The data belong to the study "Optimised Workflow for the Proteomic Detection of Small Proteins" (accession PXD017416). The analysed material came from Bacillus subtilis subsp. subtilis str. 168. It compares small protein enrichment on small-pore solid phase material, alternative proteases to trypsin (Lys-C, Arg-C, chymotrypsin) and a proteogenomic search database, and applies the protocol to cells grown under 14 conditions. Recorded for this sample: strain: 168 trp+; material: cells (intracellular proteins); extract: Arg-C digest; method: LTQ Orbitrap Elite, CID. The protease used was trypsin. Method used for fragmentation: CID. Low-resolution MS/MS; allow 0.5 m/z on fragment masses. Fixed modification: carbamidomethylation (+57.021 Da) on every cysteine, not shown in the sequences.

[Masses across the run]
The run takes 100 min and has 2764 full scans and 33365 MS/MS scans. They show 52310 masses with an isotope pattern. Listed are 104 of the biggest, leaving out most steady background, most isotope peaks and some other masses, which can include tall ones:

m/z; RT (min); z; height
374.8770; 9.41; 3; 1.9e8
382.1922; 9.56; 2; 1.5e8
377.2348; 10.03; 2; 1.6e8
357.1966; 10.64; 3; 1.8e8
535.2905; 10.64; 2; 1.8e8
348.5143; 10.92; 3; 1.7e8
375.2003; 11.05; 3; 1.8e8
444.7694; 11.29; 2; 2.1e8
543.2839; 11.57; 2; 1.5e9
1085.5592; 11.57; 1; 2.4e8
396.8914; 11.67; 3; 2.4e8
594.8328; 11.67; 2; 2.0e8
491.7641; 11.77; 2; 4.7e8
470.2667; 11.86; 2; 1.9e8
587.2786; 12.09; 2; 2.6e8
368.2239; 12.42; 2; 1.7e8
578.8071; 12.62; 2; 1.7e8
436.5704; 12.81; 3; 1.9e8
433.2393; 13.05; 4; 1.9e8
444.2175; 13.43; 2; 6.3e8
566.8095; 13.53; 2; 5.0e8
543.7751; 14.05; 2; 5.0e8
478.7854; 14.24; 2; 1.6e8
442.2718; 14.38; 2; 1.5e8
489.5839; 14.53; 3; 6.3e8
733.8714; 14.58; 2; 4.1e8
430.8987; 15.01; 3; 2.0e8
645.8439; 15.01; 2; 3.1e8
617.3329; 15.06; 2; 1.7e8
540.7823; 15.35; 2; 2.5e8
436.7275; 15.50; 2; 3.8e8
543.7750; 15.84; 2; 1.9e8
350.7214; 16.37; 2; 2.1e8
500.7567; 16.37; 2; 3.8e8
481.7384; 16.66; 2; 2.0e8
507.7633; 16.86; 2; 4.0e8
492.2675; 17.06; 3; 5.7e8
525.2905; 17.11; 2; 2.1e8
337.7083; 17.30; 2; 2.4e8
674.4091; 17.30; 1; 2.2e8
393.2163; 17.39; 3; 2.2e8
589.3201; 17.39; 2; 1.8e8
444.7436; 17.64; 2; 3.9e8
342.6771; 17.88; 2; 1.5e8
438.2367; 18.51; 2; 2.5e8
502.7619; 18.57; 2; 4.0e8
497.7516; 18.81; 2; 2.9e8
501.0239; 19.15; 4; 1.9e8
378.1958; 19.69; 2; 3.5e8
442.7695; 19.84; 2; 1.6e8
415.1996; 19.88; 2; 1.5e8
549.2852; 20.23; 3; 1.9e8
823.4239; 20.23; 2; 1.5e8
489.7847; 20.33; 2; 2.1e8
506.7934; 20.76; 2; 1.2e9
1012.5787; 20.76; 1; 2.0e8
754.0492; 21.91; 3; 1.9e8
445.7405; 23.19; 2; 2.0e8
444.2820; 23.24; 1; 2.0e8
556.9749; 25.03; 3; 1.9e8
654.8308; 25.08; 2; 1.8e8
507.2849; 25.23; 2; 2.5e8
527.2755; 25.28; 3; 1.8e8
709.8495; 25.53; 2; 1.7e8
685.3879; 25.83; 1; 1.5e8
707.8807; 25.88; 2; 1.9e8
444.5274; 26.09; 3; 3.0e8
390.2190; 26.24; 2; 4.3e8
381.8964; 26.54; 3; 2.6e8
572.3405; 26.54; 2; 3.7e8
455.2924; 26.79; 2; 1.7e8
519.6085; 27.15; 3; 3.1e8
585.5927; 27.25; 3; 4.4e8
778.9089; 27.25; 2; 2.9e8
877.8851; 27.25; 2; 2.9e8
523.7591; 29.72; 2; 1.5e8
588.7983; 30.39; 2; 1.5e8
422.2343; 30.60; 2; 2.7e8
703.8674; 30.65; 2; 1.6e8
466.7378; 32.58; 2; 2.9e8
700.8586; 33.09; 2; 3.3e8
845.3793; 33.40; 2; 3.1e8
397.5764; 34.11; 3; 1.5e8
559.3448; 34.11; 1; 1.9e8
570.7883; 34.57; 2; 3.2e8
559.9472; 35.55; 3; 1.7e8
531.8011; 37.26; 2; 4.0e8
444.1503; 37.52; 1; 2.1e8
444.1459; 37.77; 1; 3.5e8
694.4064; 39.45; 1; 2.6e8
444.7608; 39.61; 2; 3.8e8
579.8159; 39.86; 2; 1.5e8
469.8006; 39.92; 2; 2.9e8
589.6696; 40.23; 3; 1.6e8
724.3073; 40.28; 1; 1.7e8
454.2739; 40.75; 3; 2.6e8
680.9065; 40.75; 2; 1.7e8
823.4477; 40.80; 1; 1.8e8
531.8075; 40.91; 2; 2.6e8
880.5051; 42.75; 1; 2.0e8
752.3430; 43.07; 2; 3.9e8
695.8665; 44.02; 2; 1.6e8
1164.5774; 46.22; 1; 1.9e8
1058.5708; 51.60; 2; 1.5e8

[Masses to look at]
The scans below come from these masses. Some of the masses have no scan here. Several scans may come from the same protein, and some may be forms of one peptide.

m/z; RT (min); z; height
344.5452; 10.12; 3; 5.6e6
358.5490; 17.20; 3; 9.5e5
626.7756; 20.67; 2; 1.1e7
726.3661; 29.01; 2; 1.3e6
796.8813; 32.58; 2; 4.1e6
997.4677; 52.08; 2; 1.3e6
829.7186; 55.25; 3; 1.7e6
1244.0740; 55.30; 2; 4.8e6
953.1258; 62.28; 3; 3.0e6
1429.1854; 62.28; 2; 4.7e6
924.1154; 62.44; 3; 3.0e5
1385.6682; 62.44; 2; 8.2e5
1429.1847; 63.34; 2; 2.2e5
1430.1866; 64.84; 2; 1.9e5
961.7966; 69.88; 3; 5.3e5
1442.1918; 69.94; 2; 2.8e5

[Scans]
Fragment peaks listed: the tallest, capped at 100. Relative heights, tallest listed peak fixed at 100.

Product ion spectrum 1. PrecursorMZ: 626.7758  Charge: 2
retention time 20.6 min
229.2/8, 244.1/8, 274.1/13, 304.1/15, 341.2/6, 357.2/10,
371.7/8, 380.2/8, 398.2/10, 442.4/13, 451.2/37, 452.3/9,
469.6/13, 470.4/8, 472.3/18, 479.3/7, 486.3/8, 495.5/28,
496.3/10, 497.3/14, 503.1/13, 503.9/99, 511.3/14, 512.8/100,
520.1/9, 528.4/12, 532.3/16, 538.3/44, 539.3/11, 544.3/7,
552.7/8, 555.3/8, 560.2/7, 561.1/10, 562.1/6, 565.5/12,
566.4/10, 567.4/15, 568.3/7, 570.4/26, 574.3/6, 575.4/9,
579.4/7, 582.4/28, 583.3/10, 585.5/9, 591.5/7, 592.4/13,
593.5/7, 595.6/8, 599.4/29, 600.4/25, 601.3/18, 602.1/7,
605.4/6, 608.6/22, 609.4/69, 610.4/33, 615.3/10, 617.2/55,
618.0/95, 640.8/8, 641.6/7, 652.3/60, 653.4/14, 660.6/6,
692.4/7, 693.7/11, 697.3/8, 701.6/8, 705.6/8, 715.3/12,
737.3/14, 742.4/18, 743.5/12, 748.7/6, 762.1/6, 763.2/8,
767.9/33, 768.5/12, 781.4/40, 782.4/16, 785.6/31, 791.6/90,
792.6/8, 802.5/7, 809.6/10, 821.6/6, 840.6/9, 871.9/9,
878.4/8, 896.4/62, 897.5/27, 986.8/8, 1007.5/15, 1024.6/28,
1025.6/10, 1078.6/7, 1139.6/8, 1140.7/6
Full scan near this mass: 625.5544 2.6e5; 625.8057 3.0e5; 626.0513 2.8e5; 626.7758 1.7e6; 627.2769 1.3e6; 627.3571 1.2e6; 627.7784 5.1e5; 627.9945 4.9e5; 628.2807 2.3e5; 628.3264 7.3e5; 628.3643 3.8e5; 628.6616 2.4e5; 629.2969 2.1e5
Interpreted peaks: 304.1 [y2 +ER] | 451.2 [y3 +F] | 538.3 [y4 +S] | 652.3 [y5 +N] | 781.4 [y6 +E] | 896.4 [y7 +D] | 1024.6 [y8 +Q] | 512.8 [y8++] | 1139.6 [y9 +D] | 570.4 [y9++] | 229.2 [b2 +LD] | 357.2 [b3 +Q] | 472.3 [b4 +D] | 715.3 [b6 +EN] | 802.5 [b7 +S] | 1078.6 [b9 +FE] | 878.4 [y7-H2O] | 1007.5 [y8-NH3] | 697.3 [b6-H2O] | 618.0 [precursor-H2O++] | 452.3 [y3 iso1] | 539.3 [y4 iso1] | 653.4 [y5 iso1] | 782.4 [y6 iso1] | 897.5 [y7 iso1] | 1025.6 [y8 iso1] | 1140.7 [y9 iso1]
Assignment: LDQDENSFER
Confidence: very strong
Protein: Protein Veg (veg, P37466)

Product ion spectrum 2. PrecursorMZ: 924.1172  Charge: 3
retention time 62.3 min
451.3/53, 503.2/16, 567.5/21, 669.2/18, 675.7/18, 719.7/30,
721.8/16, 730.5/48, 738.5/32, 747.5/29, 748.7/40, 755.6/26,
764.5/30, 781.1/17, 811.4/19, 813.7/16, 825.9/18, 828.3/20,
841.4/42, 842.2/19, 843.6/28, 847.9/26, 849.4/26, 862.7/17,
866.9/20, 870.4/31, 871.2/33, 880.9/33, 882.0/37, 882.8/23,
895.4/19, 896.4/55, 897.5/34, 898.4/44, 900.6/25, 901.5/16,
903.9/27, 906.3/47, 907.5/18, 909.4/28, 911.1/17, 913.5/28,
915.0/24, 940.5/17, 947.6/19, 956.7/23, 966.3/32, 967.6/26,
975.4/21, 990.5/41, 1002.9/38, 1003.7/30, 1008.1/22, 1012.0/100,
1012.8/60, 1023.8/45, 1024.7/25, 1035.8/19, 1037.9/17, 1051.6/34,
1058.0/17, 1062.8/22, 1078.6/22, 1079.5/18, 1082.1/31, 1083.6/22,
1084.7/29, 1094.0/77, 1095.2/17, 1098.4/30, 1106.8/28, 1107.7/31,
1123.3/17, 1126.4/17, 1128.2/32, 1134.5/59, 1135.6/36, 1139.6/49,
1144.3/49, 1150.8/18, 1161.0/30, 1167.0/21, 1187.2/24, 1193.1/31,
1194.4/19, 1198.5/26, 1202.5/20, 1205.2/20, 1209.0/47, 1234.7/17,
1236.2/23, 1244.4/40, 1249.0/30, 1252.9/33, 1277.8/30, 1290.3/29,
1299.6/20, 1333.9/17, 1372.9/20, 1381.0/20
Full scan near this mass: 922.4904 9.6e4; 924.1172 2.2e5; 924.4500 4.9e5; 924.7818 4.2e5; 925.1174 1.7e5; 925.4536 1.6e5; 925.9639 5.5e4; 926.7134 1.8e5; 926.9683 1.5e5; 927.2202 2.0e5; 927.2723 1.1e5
Relative to scan 1, the neutral mass is about 1517.79 Da heavier. Shared peaks include scan 1's y3, y7 and y9.
Interpreted peaks: 451.3 [y3 +FER] | 896.4 [y7] | 1139.6 [y9 +DQ] | 747.5 [y12++ +IQL] | 870.4 [y14++ +FV] | 1012.0 [y17++ +PSV] | 1094.0 [y18++ +Y] | 1144.3 [y19++ +T] | 1209.0 [y20++ +E] | 1244.4 [y21++ +A] | 1277.8 [b12] | 1161.0 [b21++] | 567.5 [b6-H2O] | 897.5 [y7 iso1]
Assignment: GILAETYPSVFVIQLDQDENSFER
Confidence: very strong
Protein: Protein Veg (veg, P37466)

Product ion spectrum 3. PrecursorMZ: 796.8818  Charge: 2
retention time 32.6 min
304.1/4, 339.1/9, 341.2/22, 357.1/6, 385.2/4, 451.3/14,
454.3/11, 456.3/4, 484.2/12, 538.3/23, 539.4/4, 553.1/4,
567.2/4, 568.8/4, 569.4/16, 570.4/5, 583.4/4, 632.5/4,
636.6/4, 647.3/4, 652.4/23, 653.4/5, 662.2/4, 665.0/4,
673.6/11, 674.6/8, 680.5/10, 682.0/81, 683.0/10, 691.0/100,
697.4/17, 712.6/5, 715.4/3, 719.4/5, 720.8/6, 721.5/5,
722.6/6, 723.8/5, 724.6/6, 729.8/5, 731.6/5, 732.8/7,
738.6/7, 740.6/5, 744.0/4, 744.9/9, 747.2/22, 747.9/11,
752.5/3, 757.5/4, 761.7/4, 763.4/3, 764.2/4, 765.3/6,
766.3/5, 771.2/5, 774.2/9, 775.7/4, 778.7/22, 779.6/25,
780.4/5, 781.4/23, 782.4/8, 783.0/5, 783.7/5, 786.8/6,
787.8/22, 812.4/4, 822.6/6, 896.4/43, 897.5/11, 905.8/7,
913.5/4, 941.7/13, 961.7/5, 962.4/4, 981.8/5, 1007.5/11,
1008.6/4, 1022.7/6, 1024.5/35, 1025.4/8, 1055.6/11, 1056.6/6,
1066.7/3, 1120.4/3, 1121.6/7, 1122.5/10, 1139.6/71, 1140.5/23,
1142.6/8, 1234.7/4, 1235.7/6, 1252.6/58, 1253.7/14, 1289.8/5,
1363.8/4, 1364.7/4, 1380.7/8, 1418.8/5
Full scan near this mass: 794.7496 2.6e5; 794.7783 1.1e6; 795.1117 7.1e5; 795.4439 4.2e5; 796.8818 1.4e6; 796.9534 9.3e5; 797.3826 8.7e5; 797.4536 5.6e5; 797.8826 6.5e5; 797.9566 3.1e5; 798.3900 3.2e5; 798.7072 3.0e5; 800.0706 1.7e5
Against scan 1, the neutral mass is about 340.21 Da heavier. Recurring here: that scan's y2, y3, y4, y5, y6, y7, y8 and y9. Moved by the same mass: that scan's b2 to 569.4 (b5 here), b3 to 697.4 (b6 here), b4 to 812.4 (b7 here), b6 to 1055.6 (b9 here), b7 to 1142.6 (b10 here).
Interpreted peaks: 304.1 [y2 +ER] | 451.3 [y3 +F] | 538.3 [y4 +S] | 652.4 [y5 +N] | 781.4 [y6 +E] | 896.4 [y7 +D] | 1024.5 [y8 +Q] | 1139.6 [y9 +D] | 1252.6 [y10 +L] | 1380.7 [y11 +Q] | 691.0 [y11++] | 341.2 [b3 +VIQ] | 454.3 [b4 +L] | 569.4 [b5 +D] | 697.4 [b6 +Q] | 812.4 [b7 +D] | 1055.6 [b9 +EN] | 1142.6 [b10 +S] | 1289.8 [b11 +F] | 1418.8 [b12 +E] | 763.4 [y6-H2O] | 1007.5 [y8-NH3] | 1122.5 [y9-NH3] | 1234.7 [y10-H2O] | 682.0 [y11-H2O++] | 680.5 [b6-NH3] | 913.5 [a8] | 787.8 [precursor-H2O++] | 539.4 [y4 iso1] | 653.4 [y5 iso1] | 782.4 [y6 iso1] | 897.5 [y7 iso1] | 1008.6 [y8-NH3 iso1] | 1025.4 [y8 iso1] | 1056.6 [b9 iso1] | 1140.5 [y9 iso1] | 1253.7 [y10 iso1]
Assignment: VIQLDQDENSFER
Confidence: very strong
Protein: Protein Veg (veg, P37466)

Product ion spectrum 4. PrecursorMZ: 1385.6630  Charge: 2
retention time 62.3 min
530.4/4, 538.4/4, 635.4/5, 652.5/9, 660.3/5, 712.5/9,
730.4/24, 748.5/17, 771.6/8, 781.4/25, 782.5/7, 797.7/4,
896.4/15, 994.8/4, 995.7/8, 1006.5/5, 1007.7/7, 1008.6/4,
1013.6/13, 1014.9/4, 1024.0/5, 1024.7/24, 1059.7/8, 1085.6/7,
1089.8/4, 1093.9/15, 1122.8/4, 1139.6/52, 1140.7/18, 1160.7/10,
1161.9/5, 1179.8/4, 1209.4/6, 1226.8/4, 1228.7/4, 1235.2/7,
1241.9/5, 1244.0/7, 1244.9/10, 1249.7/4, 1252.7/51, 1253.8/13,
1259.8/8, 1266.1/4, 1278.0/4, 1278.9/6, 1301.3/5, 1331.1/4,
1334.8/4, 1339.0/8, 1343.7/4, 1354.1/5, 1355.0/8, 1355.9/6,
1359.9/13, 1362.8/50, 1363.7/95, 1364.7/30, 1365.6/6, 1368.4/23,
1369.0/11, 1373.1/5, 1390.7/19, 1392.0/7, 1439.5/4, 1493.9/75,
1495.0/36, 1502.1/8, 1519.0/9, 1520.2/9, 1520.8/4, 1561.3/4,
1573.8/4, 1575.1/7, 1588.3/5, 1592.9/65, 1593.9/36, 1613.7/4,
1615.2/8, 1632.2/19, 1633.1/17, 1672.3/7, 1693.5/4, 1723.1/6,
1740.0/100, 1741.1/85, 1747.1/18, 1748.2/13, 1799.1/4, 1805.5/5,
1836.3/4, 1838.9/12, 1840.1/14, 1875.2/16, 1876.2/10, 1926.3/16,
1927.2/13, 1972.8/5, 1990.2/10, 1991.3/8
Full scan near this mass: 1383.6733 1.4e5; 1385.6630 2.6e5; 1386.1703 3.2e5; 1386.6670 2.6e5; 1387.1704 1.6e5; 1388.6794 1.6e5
Same neutral mass as scan 2, at another charge and at about the same time. Recurring here: that scan's b12, y7, y9 and y18++.
Interpreted peaks: 538.4 [y4] | 652.5 [y5 +N] | 781.4 [y6 +E] | 896.4 [y7 +D] | 1024.7 [y8 +Q] | 1139.6 [y9 +D] | 1252.7 [y10 +L] | 1493.9 [y12 +IQ] | 1592.9 [y13 +V] | 1740.0 [y14 +F] | 1838.9 [y15 +V] | 1926.3 [y16 +S] | 1093.9 [y18++ +YP] | 748.5 [b7] | 1278.0 [b12] | 1390.7 [b13 +I] | 1519.0 [b14 +Q] | 1632.2 [b15 +L] | 1747.1 [b16 +D] | 1875.2 [b17 +Q] | 1990.2 [b18 +D] | 635.4 [y5-NH3] | 1006.5 [y8-H2O] | 1007.7 [y8-NH3] | 1363.7 [y11-NH3] | 1723.1 [y14-NH3] | 730.4 [b7-H2O] | 1013.6 [b10-H2O] | 1160.7 [b11-H2O] | 1259.8 [b12-H2O] | 1502.1 [b14-NH3] | 782.5 [y6 iso1] | 1008.6 [y8-NH3 iso1] | 1140.7 [y9 iso1] | 1253.8 [y10 iso1] | 1364.7 [y11-NH3 iso1] | 1495.0 [y12 iso1] | 1520.2 [b14 iso1] | 1593.9 [y13 iso1] | 1633.1 [b15 iso1] | 1741.1 [y14 iso1] | 1748.2 [b16 iso1] | 1840.1 [y15 iso1] | 1876.2 [b17 iso1] | 1927.2 [y16 iso1] | 1991.3 [b18 iso1]
Assignment: GILAETYPSVFVIQLDQDENSFER
Confidence: very strong
Protein: Protein Veg (veg, P37466)

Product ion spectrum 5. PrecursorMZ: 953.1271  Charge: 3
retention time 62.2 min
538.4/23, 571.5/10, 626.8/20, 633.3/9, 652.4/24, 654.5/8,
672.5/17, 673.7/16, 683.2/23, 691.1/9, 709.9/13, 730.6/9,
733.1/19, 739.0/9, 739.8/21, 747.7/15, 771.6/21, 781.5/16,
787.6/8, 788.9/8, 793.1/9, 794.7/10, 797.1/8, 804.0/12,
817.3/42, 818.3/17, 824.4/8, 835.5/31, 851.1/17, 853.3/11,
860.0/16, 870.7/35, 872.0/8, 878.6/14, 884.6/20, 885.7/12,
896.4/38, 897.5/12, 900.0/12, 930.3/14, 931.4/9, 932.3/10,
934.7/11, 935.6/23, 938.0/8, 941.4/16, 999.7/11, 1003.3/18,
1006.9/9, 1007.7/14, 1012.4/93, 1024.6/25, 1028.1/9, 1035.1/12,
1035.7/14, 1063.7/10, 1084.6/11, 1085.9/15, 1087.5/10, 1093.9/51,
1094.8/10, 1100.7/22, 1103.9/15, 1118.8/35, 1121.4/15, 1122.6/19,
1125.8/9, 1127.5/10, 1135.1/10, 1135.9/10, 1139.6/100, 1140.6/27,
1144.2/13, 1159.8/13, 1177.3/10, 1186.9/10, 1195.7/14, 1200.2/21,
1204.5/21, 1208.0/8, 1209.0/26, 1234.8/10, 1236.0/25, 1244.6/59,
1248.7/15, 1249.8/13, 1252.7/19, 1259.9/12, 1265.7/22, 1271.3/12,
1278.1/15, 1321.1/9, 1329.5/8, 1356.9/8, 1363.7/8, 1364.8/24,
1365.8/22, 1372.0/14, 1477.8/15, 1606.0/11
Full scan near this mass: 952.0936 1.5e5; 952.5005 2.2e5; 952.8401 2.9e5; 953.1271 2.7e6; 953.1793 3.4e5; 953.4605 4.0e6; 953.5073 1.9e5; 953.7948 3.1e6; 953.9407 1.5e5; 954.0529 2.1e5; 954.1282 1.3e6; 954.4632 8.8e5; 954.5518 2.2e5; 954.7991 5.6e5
Against scan 2, this peptide measures about 87.03 Da heavier. The peaks in common include scan 2's y7, y9, y12++, y14++, y17++, y18++ and y19++. Shifted by that mass, divided by the ion's charge: scan 2's b12 to 1364.8 (b13 here), b21++ to 1204.5 (b22++ here), y3 to 538.4 (y4 here).
Interpreted peaks: 538.4 [y4] | 652.4 [y5 +N] | 781.5 [y6 +E] | 896.4 [y7 +D] | 1024.6 [y8 +Q] | 1139.6 [y9 +D] | 1252.7 [y10 +L] | 691.1 [y11++ +Q] | 747.7 [y12++ +I] | 797.1 [y13++ +V] | 870.7 [y14++ +F] | 1012.4 [y17++ +PSV] | 1093.9 [y18++ +Y] | 1144.2 [y19++ +T] | 571.5 [b6] | 672.5 [b7 +T] | 835.5 [b8 +Y] | 1118.8 [b11 +PSV] | 1265.7 [b12 +F] | 1364.8 [b13 +V] | 683.2 [b13++] | 739.8 [b14++ +I] | 1606.0 [b15 +Q] | 860.0 [b16++ +L] | 1103.9 [b20++] | 1204.5 [b22++ +NS] | 1122.6 [y9-NH3] | 1363.7 [y11-NH3] | 654.5 [b7-H2O] | 1100.7 [b11-H2O] | 897.5 [y7 iso1] | 1140.6 [y9 iso1] | 1365.8 [b13 iso1]
Assignment: SGILAETYPSVFVIQLDQDENSFER
Confidence: very strong
Protein: Protein Veg (veg, P37466)

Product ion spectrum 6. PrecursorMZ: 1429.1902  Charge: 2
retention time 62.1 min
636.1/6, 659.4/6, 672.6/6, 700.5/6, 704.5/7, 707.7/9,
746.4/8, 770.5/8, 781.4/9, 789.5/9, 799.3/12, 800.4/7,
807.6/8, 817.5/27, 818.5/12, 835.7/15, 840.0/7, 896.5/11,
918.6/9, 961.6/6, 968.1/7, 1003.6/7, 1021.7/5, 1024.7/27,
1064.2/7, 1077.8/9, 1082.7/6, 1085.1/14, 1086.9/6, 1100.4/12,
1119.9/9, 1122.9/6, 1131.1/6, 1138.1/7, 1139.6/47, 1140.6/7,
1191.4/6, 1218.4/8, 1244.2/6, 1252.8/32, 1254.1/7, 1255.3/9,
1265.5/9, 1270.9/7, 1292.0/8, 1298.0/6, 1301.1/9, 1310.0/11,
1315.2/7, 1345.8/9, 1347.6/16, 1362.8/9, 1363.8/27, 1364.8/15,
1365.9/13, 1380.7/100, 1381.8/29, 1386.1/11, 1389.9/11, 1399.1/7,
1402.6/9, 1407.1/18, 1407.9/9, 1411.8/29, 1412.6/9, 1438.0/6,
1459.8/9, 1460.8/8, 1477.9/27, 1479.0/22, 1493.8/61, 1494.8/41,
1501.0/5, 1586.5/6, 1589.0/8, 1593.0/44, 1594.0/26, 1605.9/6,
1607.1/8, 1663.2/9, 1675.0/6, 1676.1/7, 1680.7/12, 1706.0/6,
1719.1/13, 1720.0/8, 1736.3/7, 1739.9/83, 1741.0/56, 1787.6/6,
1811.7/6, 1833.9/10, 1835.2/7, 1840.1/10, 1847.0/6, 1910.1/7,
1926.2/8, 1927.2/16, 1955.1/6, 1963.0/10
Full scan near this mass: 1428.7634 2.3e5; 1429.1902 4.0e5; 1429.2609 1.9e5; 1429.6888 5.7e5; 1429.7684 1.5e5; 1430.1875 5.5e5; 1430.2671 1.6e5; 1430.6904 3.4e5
The same neutral mass as scan 5, at another charge and at about the same time. Recurring here: scan 5's b7, b8, b15, y6, y7, y8, y9 and y10.
Interpreted peaks: 781.4 [y6] | 896.5 [y7 +D] | 1024.7 [y8 +Q] | 1139.6 [y9 +D] | 1252.8 [y10 +L] | 1380.7 [y11 +Q] | 1493.8 [y12 +I] | 1593.0 [y13 +V] | 1739.9 [y14 +F] | 1244.2 [y21++] | 1386.1 [y24++ +GIL] | 672.6 [b7] | 835.7 [b8 +Y] | 1477.9 [b14] | 1605.9 [b15 +Q] | 1719.1 [b16 +L] | 1363.8 [y11-NH3] | 817.5 [b8-H2O] | 1459.8 [b14-H2O] | 1589.0 [b15-NH3] | 807.6 [a8] | 818.5 [b8-H2O iso1] | 1140.6 [y9 iso1] | 1381.8 [y11 iso1] | 1460.8 [b14-H2O iso1] | 1479.0 [b14 iso1] | 1494.8 [y12 iso1] | 1594.0 [y13 iso1] | 1720.0 [b16 iso1] | 1741.0 [y14 iso1]
Assignment: SGILAETYPSVFVIQLDQDENSFER
Confidence: very strong
Protein: Protein Veg (veg, P37466)

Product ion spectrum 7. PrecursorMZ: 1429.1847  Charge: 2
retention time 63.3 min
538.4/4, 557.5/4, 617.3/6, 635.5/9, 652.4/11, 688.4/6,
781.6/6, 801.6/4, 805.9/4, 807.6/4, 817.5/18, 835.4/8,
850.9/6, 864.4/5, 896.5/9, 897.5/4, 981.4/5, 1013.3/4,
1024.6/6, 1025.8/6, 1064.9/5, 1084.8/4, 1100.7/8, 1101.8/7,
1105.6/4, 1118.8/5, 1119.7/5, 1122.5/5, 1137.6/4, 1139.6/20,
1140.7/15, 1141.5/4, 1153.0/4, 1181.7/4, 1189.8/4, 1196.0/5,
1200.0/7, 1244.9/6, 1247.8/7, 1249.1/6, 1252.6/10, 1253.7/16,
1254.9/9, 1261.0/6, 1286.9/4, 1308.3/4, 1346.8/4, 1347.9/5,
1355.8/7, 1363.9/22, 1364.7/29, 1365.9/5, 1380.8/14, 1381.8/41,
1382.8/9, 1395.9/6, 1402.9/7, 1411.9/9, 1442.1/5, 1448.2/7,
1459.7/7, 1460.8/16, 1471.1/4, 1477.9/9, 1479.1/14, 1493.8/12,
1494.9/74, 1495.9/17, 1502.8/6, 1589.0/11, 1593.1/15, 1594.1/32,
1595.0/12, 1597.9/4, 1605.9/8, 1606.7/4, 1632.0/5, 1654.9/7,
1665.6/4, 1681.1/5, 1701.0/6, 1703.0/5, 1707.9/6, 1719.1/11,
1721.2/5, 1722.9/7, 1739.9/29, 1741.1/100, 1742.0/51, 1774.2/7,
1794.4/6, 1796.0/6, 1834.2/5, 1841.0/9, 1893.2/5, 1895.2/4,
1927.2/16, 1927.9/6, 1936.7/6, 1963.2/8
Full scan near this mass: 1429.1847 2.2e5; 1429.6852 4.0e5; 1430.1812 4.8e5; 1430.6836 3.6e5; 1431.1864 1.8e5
Same neutral mass as scan 5, at another charge. The peaks in common include scan 5's b13, b15, y4, y5, y7, y8, y9 and y10.
Interpreted peaks: 538.4 [y4] | 652.4 [y5 +N] | 896.5 [y7 +DE] | 1024.6 [y8 +Q] | 1139.6 [y9 +D] | 1252.6 [y10 +L] | 1380.8 [y11 +Q] | 1493.8 [y12 +I] | 1739.9 [y14 +FV] | 835.4 [b8] | 1118.8 [b11 +PSV] | 1364.7 [b13 +FV] | 1477.9 [b14 +I] | 1605.9 [b15 +Q] | 1719.1 [b16 +L] | 1122.5 [y9-NH3] | 1722.9 [y14-NH3] | 817.5 [b8-H2O] | 1100.7 [b11-H2O] | 1247.8 [b12-H2O] | 1346.8 [b13-H2O] | 1460.8 [b14-NH3] | 1589.0 [b15-NH3] | 1701.0 [b16-H2O] | 807.6 [a8] | 897.5 [y7 iso1] | 1119.7 [b11 iso1] | 1140.7 [y9 iso1] | 1365.9 [b13 iso1] | 1606.7 [b15 iso1]
Assignment: SGILAETYPSVFVIQLDQDENSFER
Confidence: very strong
Protein: Protein Veg (veg, P37466)

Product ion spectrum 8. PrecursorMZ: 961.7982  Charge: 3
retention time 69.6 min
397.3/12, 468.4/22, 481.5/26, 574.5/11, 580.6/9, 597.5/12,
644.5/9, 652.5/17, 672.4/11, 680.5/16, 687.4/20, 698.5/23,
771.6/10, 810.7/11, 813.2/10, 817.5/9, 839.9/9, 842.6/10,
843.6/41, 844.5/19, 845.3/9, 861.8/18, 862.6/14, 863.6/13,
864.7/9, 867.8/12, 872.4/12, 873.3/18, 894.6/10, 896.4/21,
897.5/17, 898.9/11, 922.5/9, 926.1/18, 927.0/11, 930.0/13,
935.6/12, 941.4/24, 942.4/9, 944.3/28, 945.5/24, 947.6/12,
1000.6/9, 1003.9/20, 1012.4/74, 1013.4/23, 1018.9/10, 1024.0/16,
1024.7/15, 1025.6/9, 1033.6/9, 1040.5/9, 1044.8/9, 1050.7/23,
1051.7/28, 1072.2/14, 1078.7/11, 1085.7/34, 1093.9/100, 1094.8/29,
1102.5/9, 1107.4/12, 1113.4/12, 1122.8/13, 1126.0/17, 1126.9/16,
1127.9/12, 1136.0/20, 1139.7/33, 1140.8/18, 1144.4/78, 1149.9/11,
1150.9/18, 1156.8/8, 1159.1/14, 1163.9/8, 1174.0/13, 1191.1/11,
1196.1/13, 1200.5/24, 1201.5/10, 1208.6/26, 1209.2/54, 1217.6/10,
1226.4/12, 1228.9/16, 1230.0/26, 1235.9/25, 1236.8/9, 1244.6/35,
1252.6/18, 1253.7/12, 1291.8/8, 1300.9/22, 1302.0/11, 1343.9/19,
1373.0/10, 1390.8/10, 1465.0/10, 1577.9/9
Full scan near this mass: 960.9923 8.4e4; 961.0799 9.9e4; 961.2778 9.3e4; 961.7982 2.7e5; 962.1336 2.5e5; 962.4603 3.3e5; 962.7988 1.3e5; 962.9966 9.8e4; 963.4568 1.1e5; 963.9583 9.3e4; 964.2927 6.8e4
Compared with scan 6, this peptide measures about 26.01 Da heavier. Recurring here: scan 6's y7, y8, y9 and y10. Shifted by that mass: scan 6's b7 to 698.5.
Interpreted peaks: 652.5 [y5] | 896.4 [y7 +DE] | 1024.7 [y8 +Q] | 1139.7 [y9 +D] | 1252.6 [y10 +L] | 1012.4 [y17++] | 1093.9 [y18++ +Y] | 1144.4 [y19++ +T] | 1300.9 [y22++ +LAE] | 397.3 [b4] | 468.4 [b5 +A] | 597.5 [b6 +E] | 698.5 [b7 +T] | 1291.8 [b12] | 1390.8 [b13 +V] | 873.3 [b16++ +IQL] | 1174.0 [b21++] | 680.5 [b7-H2O] | 843.6 [b8-H2O] | 844.5 [b8-H2O iso1] | 1025.6 [y8 iso1] | 1140.8 [y9 iso1] | 1253.7 [y10 iso1]
Assignment: [Delta:H(2)C(2)]-SGILAETYPSVFVIQLDQDENSFER
Confidence: strong
Protein: Protein Veg (veg, P37466)

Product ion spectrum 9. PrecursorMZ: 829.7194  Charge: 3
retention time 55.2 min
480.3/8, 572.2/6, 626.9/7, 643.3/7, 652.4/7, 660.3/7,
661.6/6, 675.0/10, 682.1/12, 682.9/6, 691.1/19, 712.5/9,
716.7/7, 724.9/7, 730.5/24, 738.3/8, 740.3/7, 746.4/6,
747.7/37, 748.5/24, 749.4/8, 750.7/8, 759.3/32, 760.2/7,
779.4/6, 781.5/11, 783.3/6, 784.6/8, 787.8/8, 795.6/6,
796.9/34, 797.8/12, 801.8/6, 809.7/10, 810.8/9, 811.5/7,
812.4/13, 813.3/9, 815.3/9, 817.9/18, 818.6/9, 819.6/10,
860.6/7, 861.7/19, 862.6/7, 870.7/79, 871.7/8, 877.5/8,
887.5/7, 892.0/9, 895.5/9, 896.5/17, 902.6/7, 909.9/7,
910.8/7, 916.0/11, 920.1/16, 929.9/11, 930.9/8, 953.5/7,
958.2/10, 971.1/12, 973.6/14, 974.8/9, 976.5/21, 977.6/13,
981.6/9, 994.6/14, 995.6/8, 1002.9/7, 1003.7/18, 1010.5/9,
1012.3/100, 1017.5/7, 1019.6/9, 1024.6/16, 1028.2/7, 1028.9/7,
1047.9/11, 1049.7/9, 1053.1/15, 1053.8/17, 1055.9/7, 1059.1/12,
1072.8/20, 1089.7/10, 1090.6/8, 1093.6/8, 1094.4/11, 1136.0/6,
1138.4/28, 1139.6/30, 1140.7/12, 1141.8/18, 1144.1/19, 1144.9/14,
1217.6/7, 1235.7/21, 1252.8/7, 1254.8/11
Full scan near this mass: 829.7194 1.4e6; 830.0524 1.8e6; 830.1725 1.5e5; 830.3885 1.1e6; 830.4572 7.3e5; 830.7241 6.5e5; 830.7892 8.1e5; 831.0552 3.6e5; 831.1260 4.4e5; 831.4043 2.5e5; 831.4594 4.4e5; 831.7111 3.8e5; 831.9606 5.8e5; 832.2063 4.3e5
Relative to scan 4, the neutral mass is about 283.18 Da lighter. Recurring here: that scan's y5, y6, y7, y8, y9, y10 and y18++. Shifted by that mass: scan 4's b12 to 994.6 (b9 here), b14 to 1235.7 (b11 here).
Interpreted peaks: 652.4 [y5] | 781.5 [y6 +E] | 896.5 [y7 +D] | 1024.6 [y8 +Q] | 1139.6 [y9 +D] | 1252.8 [y10 +L] | 626.9 [y10++] | 691.1 [y11++ +Q] | 747.7 [y12++ +I] | 870.7 [y14++ +FV] | 920.1 [y15++ +V] | 1012.3 [y17++ +PS] | 1093.6 [y18++ +Y] | 1144.1 [y19++ +T] | 895.5 [b8] | 994.6 [b9 +V] | 1235.7 [b11 +IQ] | 675.0 [b12++ +L] | 730.5 [b7-H2O] | 877.5 [b8-H2O] | 1089.7 [b10-H2O] | 995.6 [b9 iso1] | 1090.6 [b10-H2O iso1] | 1140.7 [y9 iso1]
Assignment: AETYPSVFVIQLDQDENSFER
Confidence: very strong
Protein: Protein Veg (veg, P37466)

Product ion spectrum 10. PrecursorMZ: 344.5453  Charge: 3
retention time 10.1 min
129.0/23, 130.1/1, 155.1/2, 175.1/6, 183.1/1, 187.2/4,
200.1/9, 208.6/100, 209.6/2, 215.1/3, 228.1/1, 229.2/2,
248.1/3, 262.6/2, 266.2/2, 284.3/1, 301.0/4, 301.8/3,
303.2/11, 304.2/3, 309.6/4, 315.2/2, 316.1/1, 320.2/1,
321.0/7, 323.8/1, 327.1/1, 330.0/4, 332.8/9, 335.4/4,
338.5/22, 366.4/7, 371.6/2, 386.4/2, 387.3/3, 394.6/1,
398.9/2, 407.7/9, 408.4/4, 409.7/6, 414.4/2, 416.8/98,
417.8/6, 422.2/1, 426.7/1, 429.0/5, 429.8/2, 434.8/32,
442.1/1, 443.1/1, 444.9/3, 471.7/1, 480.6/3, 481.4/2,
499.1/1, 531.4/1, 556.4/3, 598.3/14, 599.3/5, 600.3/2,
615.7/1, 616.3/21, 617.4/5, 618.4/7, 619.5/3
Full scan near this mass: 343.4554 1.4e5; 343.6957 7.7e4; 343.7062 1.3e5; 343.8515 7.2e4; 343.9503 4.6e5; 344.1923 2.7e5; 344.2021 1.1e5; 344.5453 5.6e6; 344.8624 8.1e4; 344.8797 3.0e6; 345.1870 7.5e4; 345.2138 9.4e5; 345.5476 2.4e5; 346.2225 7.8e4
Interpreted peaks: 175.1 [y1 +R] | 303.2 [y2 +K] | 208.6 [y3++ +I] | 618.4 [y5 +SD] | 309.6 [y5++] | 366.4 [y6++ +L] | 416.8 [y7++ +T] | 200.1 [b2 +AK] | 616.3 [b6] | 407.7 [y7-H2O++] | 598.3 [b6-H2O] | 338.5 [precursor-H2O+++] | 617.4 [b6 iso1] | 619.5 [y5 iso1]
Assignment: AKTLSDIKR
Confidence: very strong
Protein: Protein Veg (veg, P37466)

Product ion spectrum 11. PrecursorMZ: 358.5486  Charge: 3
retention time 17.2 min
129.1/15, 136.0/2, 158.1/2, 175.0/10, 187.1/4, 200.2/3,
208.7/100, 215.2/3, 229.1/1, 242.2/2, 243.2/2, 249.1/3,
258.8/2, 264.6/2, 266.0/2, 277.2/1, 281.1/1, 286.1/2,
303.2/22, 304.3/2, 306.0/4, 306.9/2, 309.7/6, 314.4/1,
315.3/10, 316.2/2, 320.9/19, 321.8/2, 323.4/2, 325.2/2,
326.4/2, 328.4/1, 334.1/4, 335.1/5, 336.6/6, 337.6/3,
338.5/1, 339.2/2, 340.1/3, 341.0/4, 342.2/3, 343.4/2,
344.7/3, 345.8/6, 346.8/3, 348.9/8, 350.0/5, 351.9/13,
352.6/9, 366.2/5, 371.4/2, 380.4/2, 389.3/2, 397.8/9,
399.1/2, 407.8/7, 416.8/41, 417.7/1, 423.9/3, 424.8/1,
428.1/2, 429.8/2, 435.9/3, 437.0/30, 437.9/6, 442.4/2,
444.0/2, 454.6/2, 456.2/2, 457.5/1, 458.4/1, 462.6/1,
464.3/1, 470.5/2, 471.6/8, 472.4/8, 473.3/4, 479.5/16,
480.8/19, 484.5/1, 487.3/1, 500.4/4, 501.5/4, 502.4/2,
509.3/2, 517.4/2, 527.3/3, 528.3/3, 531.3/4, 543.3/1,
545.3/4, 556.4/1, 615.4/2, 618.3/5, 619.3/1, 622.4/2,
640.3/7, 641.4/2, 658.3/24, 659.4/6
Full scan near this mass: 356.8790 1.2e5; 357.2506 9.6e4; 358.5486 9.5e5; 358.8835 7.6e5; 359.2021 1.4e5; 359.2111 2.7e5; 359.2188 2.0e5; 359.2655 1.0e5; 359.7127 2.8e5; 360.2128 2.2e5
Against scan 10, the neutral mass is about 42.01 Da heavier. Shared peaks include that scan's y1, y2, y3++, y5 and y7++. Moved by the same mass: that scan's b6 to 658.3.
Interpreted peaks: 175.0 [y1 +R] | 303.2 [y2 +K] | 208.7 [y3++ +I] | 531.3 [y4 +D] | 618.3 [y5 +S] | 416.8 [y7++ +TL] | 480.8 [y8++ +K] | 456.2 [b4] | 658.3 [b6 +SD] | 320.9 [b6-H2O++ or y8+++] | 352.6 [precursor-H2O+++] | 619.3 [y5 iso1] | 659.4 [b6 iso1]
Assignment: [Acetyl]-AKTLSDIKR
Confidence: very strong
Protein: Protein Veg (veg, P37466)

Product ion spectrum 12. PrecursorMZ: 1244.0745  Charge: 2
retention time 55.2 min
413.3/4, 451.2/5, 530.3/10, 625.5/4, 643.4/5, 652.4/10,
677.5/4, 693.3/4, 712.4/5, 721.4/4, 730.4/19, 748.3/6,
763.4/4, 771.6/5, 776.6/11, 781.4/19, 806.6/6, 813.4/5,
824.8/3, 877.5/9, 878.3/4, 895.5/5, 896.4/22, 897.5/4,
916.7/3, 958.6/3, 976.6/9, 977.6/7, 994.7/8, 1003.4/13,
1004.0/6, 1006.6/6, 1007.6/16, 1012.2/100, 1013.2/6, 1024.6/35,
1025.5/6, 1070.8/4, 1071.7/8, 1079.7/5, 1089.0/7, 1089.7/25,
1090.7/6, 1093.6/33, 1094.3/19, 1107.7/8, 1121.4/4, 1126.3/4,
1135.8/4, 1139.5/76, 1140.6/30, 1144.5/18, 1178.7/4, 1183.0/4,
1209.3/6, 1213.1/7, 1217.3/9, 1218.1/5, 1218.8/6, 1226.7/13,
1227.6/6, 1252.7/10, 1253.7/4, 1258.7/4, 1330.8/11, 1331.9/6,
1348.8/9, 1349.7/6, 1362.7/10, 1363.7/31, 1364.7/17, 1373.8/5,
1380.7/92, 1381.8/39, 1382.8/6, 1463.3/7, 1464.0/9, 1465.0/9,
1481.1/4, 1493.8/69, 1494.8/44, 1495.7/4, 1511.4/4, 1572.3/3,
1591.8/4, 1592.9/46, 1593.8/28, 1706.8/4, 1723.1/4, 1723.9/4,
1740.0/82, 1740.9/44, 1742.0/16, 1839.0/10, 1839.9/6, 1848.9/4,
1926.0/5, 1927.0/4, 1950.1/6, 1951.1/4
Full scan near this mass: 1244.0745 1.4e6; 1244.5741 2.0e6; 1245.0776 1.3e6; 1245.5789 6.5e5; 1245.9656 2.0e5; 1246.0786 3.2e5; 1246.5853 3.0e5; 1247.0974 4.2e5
Same neutral mass as scan 9, at another charge and at about the same time. The peaks in common include scan 9's y6, y7, y8, y9, y10, y17++, y18++ and y19++.
Interpreted peaks: 652.4 [y5] | 781.4 [y6 +E] | 896.4 [y7 +D] | 1024.6 [y8 +Q] | 1139.5 [y9 +D] | 1252.7 [y10 +L] | 1380.7 [y11 +Q] | 1493.8 [y12 +I] | 1592.9 [y13 +V] | 1740.0 [y14 +F] | 1839.0 [y15 +V] | 1926.0 [y16 +S] | 1012.2 [y17++ +P] | 1093.6 [y18++ +Y] | 1144.5 [y19++ +T] | 748.3 [b7] | 895.5 [b8 +F] | 994.7 [b9 +V] | 1107.7 [b10 +I] | 1348.8 [b12 +QL] | 1464.0 [b13 +D] | 1591.8 [b14 +Q] | 1706.8 [b15 +D] | 1950.1 [b17 +EN] | 763.4 [y6-H2O] | 1006.6 [y8-H2O] | 1007.6 [y8-NH3] | 1362.7 [y11-H2O] | 1363.7 [y11-NH3] | 1003.4 [y17-H2O++] | 730.4 [b7-H2O] | 877.5 [b8-H2O] | 976.6 [b9-H2O] | 1089.7 [b10-H2O] | 1218.8 [b11-NH3] | 1330.8 [b12-H2O] | 1079.7 [a10] | 878.3 [b8-H2O iso1] | 897.5 [y7 iso1] | 977.6 [b9-H2O iso1] | 1025.5 [y8 iso1] | 1090.7 [b10-H2O iso1] | 1140.6 [y9 iso1] | 1253.7 [y10 iso1] | 1349.7 [b12 iso1] | 1364.7 [y11-NH3 iso1] | 1381.8 [y11 iso1] | 1465.0 [b13 iso1] | 1494.8 [y12 iso1] | 1593.8 [y13 iso1] | 1740.9 [y14 iso1] | 1839.9 [y15 iso1] | 1927.0 [y16 iso1] | 1951.1 [b17 iso1]
Assignment: AETYPSVFVIQLDQDENSFER
Confidence: very strong
Protein: Protein Veg (veg, P37466)

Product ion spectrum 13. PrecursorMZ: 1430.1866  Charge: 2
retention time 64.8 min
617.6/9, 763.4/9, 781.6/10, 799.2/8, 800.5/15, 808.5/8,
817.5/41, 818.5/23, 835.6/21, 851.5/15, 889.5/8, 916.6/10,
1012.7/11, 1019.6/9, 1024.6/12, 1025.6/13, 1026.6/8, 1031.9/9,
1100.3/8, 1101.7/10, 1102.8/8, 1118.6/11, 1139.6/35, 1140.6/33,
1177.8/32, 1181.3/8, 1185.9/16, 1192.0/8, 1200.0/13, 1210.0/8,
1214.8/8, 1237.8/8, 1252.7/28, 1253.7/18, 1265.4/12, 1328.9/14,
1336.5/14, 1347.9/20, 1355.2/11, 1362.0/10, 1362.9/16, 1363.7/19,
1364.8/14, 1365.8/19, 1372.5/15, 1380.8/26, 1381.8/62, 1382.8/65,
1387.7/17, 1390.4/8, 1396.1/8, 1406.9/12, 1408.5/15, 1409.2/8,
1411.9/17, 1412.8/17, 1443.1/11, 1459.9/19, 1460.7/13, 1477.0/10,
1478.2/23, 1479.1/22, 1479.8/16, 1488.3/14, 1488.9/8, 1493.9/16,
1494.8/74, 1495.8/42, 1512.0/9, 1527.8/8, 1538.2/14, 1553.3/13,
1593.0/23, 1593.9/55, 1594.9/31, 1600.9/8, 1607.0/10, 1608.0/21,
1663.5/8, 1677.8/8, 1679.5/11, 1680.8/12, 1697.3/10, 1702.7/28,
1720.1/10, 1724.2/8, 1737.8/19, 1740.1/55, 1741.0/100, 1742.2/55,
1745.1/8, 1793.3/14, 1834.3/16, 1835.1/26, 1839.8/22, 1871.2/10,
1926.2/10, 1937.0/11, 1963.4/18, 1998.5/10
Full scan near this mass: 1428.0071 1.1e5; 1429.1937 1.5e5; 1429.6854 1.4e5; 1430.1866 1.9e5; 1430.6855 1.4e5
Interpreted peaks: 781.6 [y6] | 1024.6 [y8 +QD] | 1139.6 [y9 +D] | 1252.7 [y10 +L] | 1381.8 [y11 +Q[Deamidated]] | 1494.8 [y12 +I] | 1593.9 [y13 +V] | 1741.0 [y14 +F] | 1012.7 [y17++ +PSV] | 835.6 [b8] | 1019.6 [b10 +PS] | 1118.6 [b11 +V] | 1607.0 [b15] | 1720.1 [b16 +L] | 1835.1 [b17 +D] | 763.4 [y6-H2O] | 1363.7 [y11-H2O] | 817.5 [b8-H2O] | 1459.9 [b14-H2O] | 1237.8 [a12] | 818.5 [b8-H2O iso1] | 1253.7 [y10 iso1] | 1382.8 [y11 iso1] | 1460.7 [b14-H2O iso1] | 1495.8 [y12 iso1] | 1594.9 [y13 iso1] | 1742.2 [y14 iso1]
Assignment: SGILAETYPSVFVIQ[Deamidated]LDQDENSFER with an M+1 precursor
Confidence: strong
Protein: Protein Veg (veg, P37466)

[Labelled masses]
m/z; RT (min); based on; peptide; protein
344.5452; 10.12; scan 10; AKTLSDIKR; veg
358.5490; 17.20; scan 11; [Acetyl]-AKTLSDIKR; veg
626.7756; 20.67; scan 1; LDQDENSFER; veg
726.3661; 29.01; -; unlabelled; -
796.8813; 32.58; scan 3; VIQLDQDENSFER; veg
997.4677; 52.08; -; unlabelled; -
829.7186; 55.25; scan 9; AETYPSVFVIQLDQDENSFER; veg
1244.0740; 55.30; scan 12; AETYPSVFVIQLDQDENSFER; veg
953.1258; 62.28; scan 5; SGILAETYPSVFVIQLDQDENSFER; veg
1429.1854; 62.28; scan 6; SGILAETYPSVFVIQLDQDENSFER; veg
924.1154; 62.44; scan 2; GILAETYPSVFVIQLDQDENSFER; veg
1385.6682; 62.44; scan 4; GILAETYPSVFVIQLDQDENSFER; veg
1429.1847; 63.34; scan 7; SGILAETYPSVFVIQLDQDENSFER; veg
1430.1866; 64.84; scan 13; SGILAETYPSVFVIQ[Deamidated]LDQDENSFER with an M+1 precursor; veg
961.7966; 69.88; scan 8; [Delta:H(2)C(2)]-SGILAETYPSVFVIQLDQDENSFER; veg
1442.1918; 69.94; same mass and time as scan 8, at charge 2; [Delta:H(2)C(2)]-SGILAETYPSVFVIQLDQDENSFER; veg

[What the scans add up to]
- Scans 1, 2, 3, 4, 5, 6, 7, 8, 9, 10, 11, 12 and 13: 6 peptides of Protein Veg (veg, P37466). These scans cover residues 2-10 and 35-59 of its 86 residues.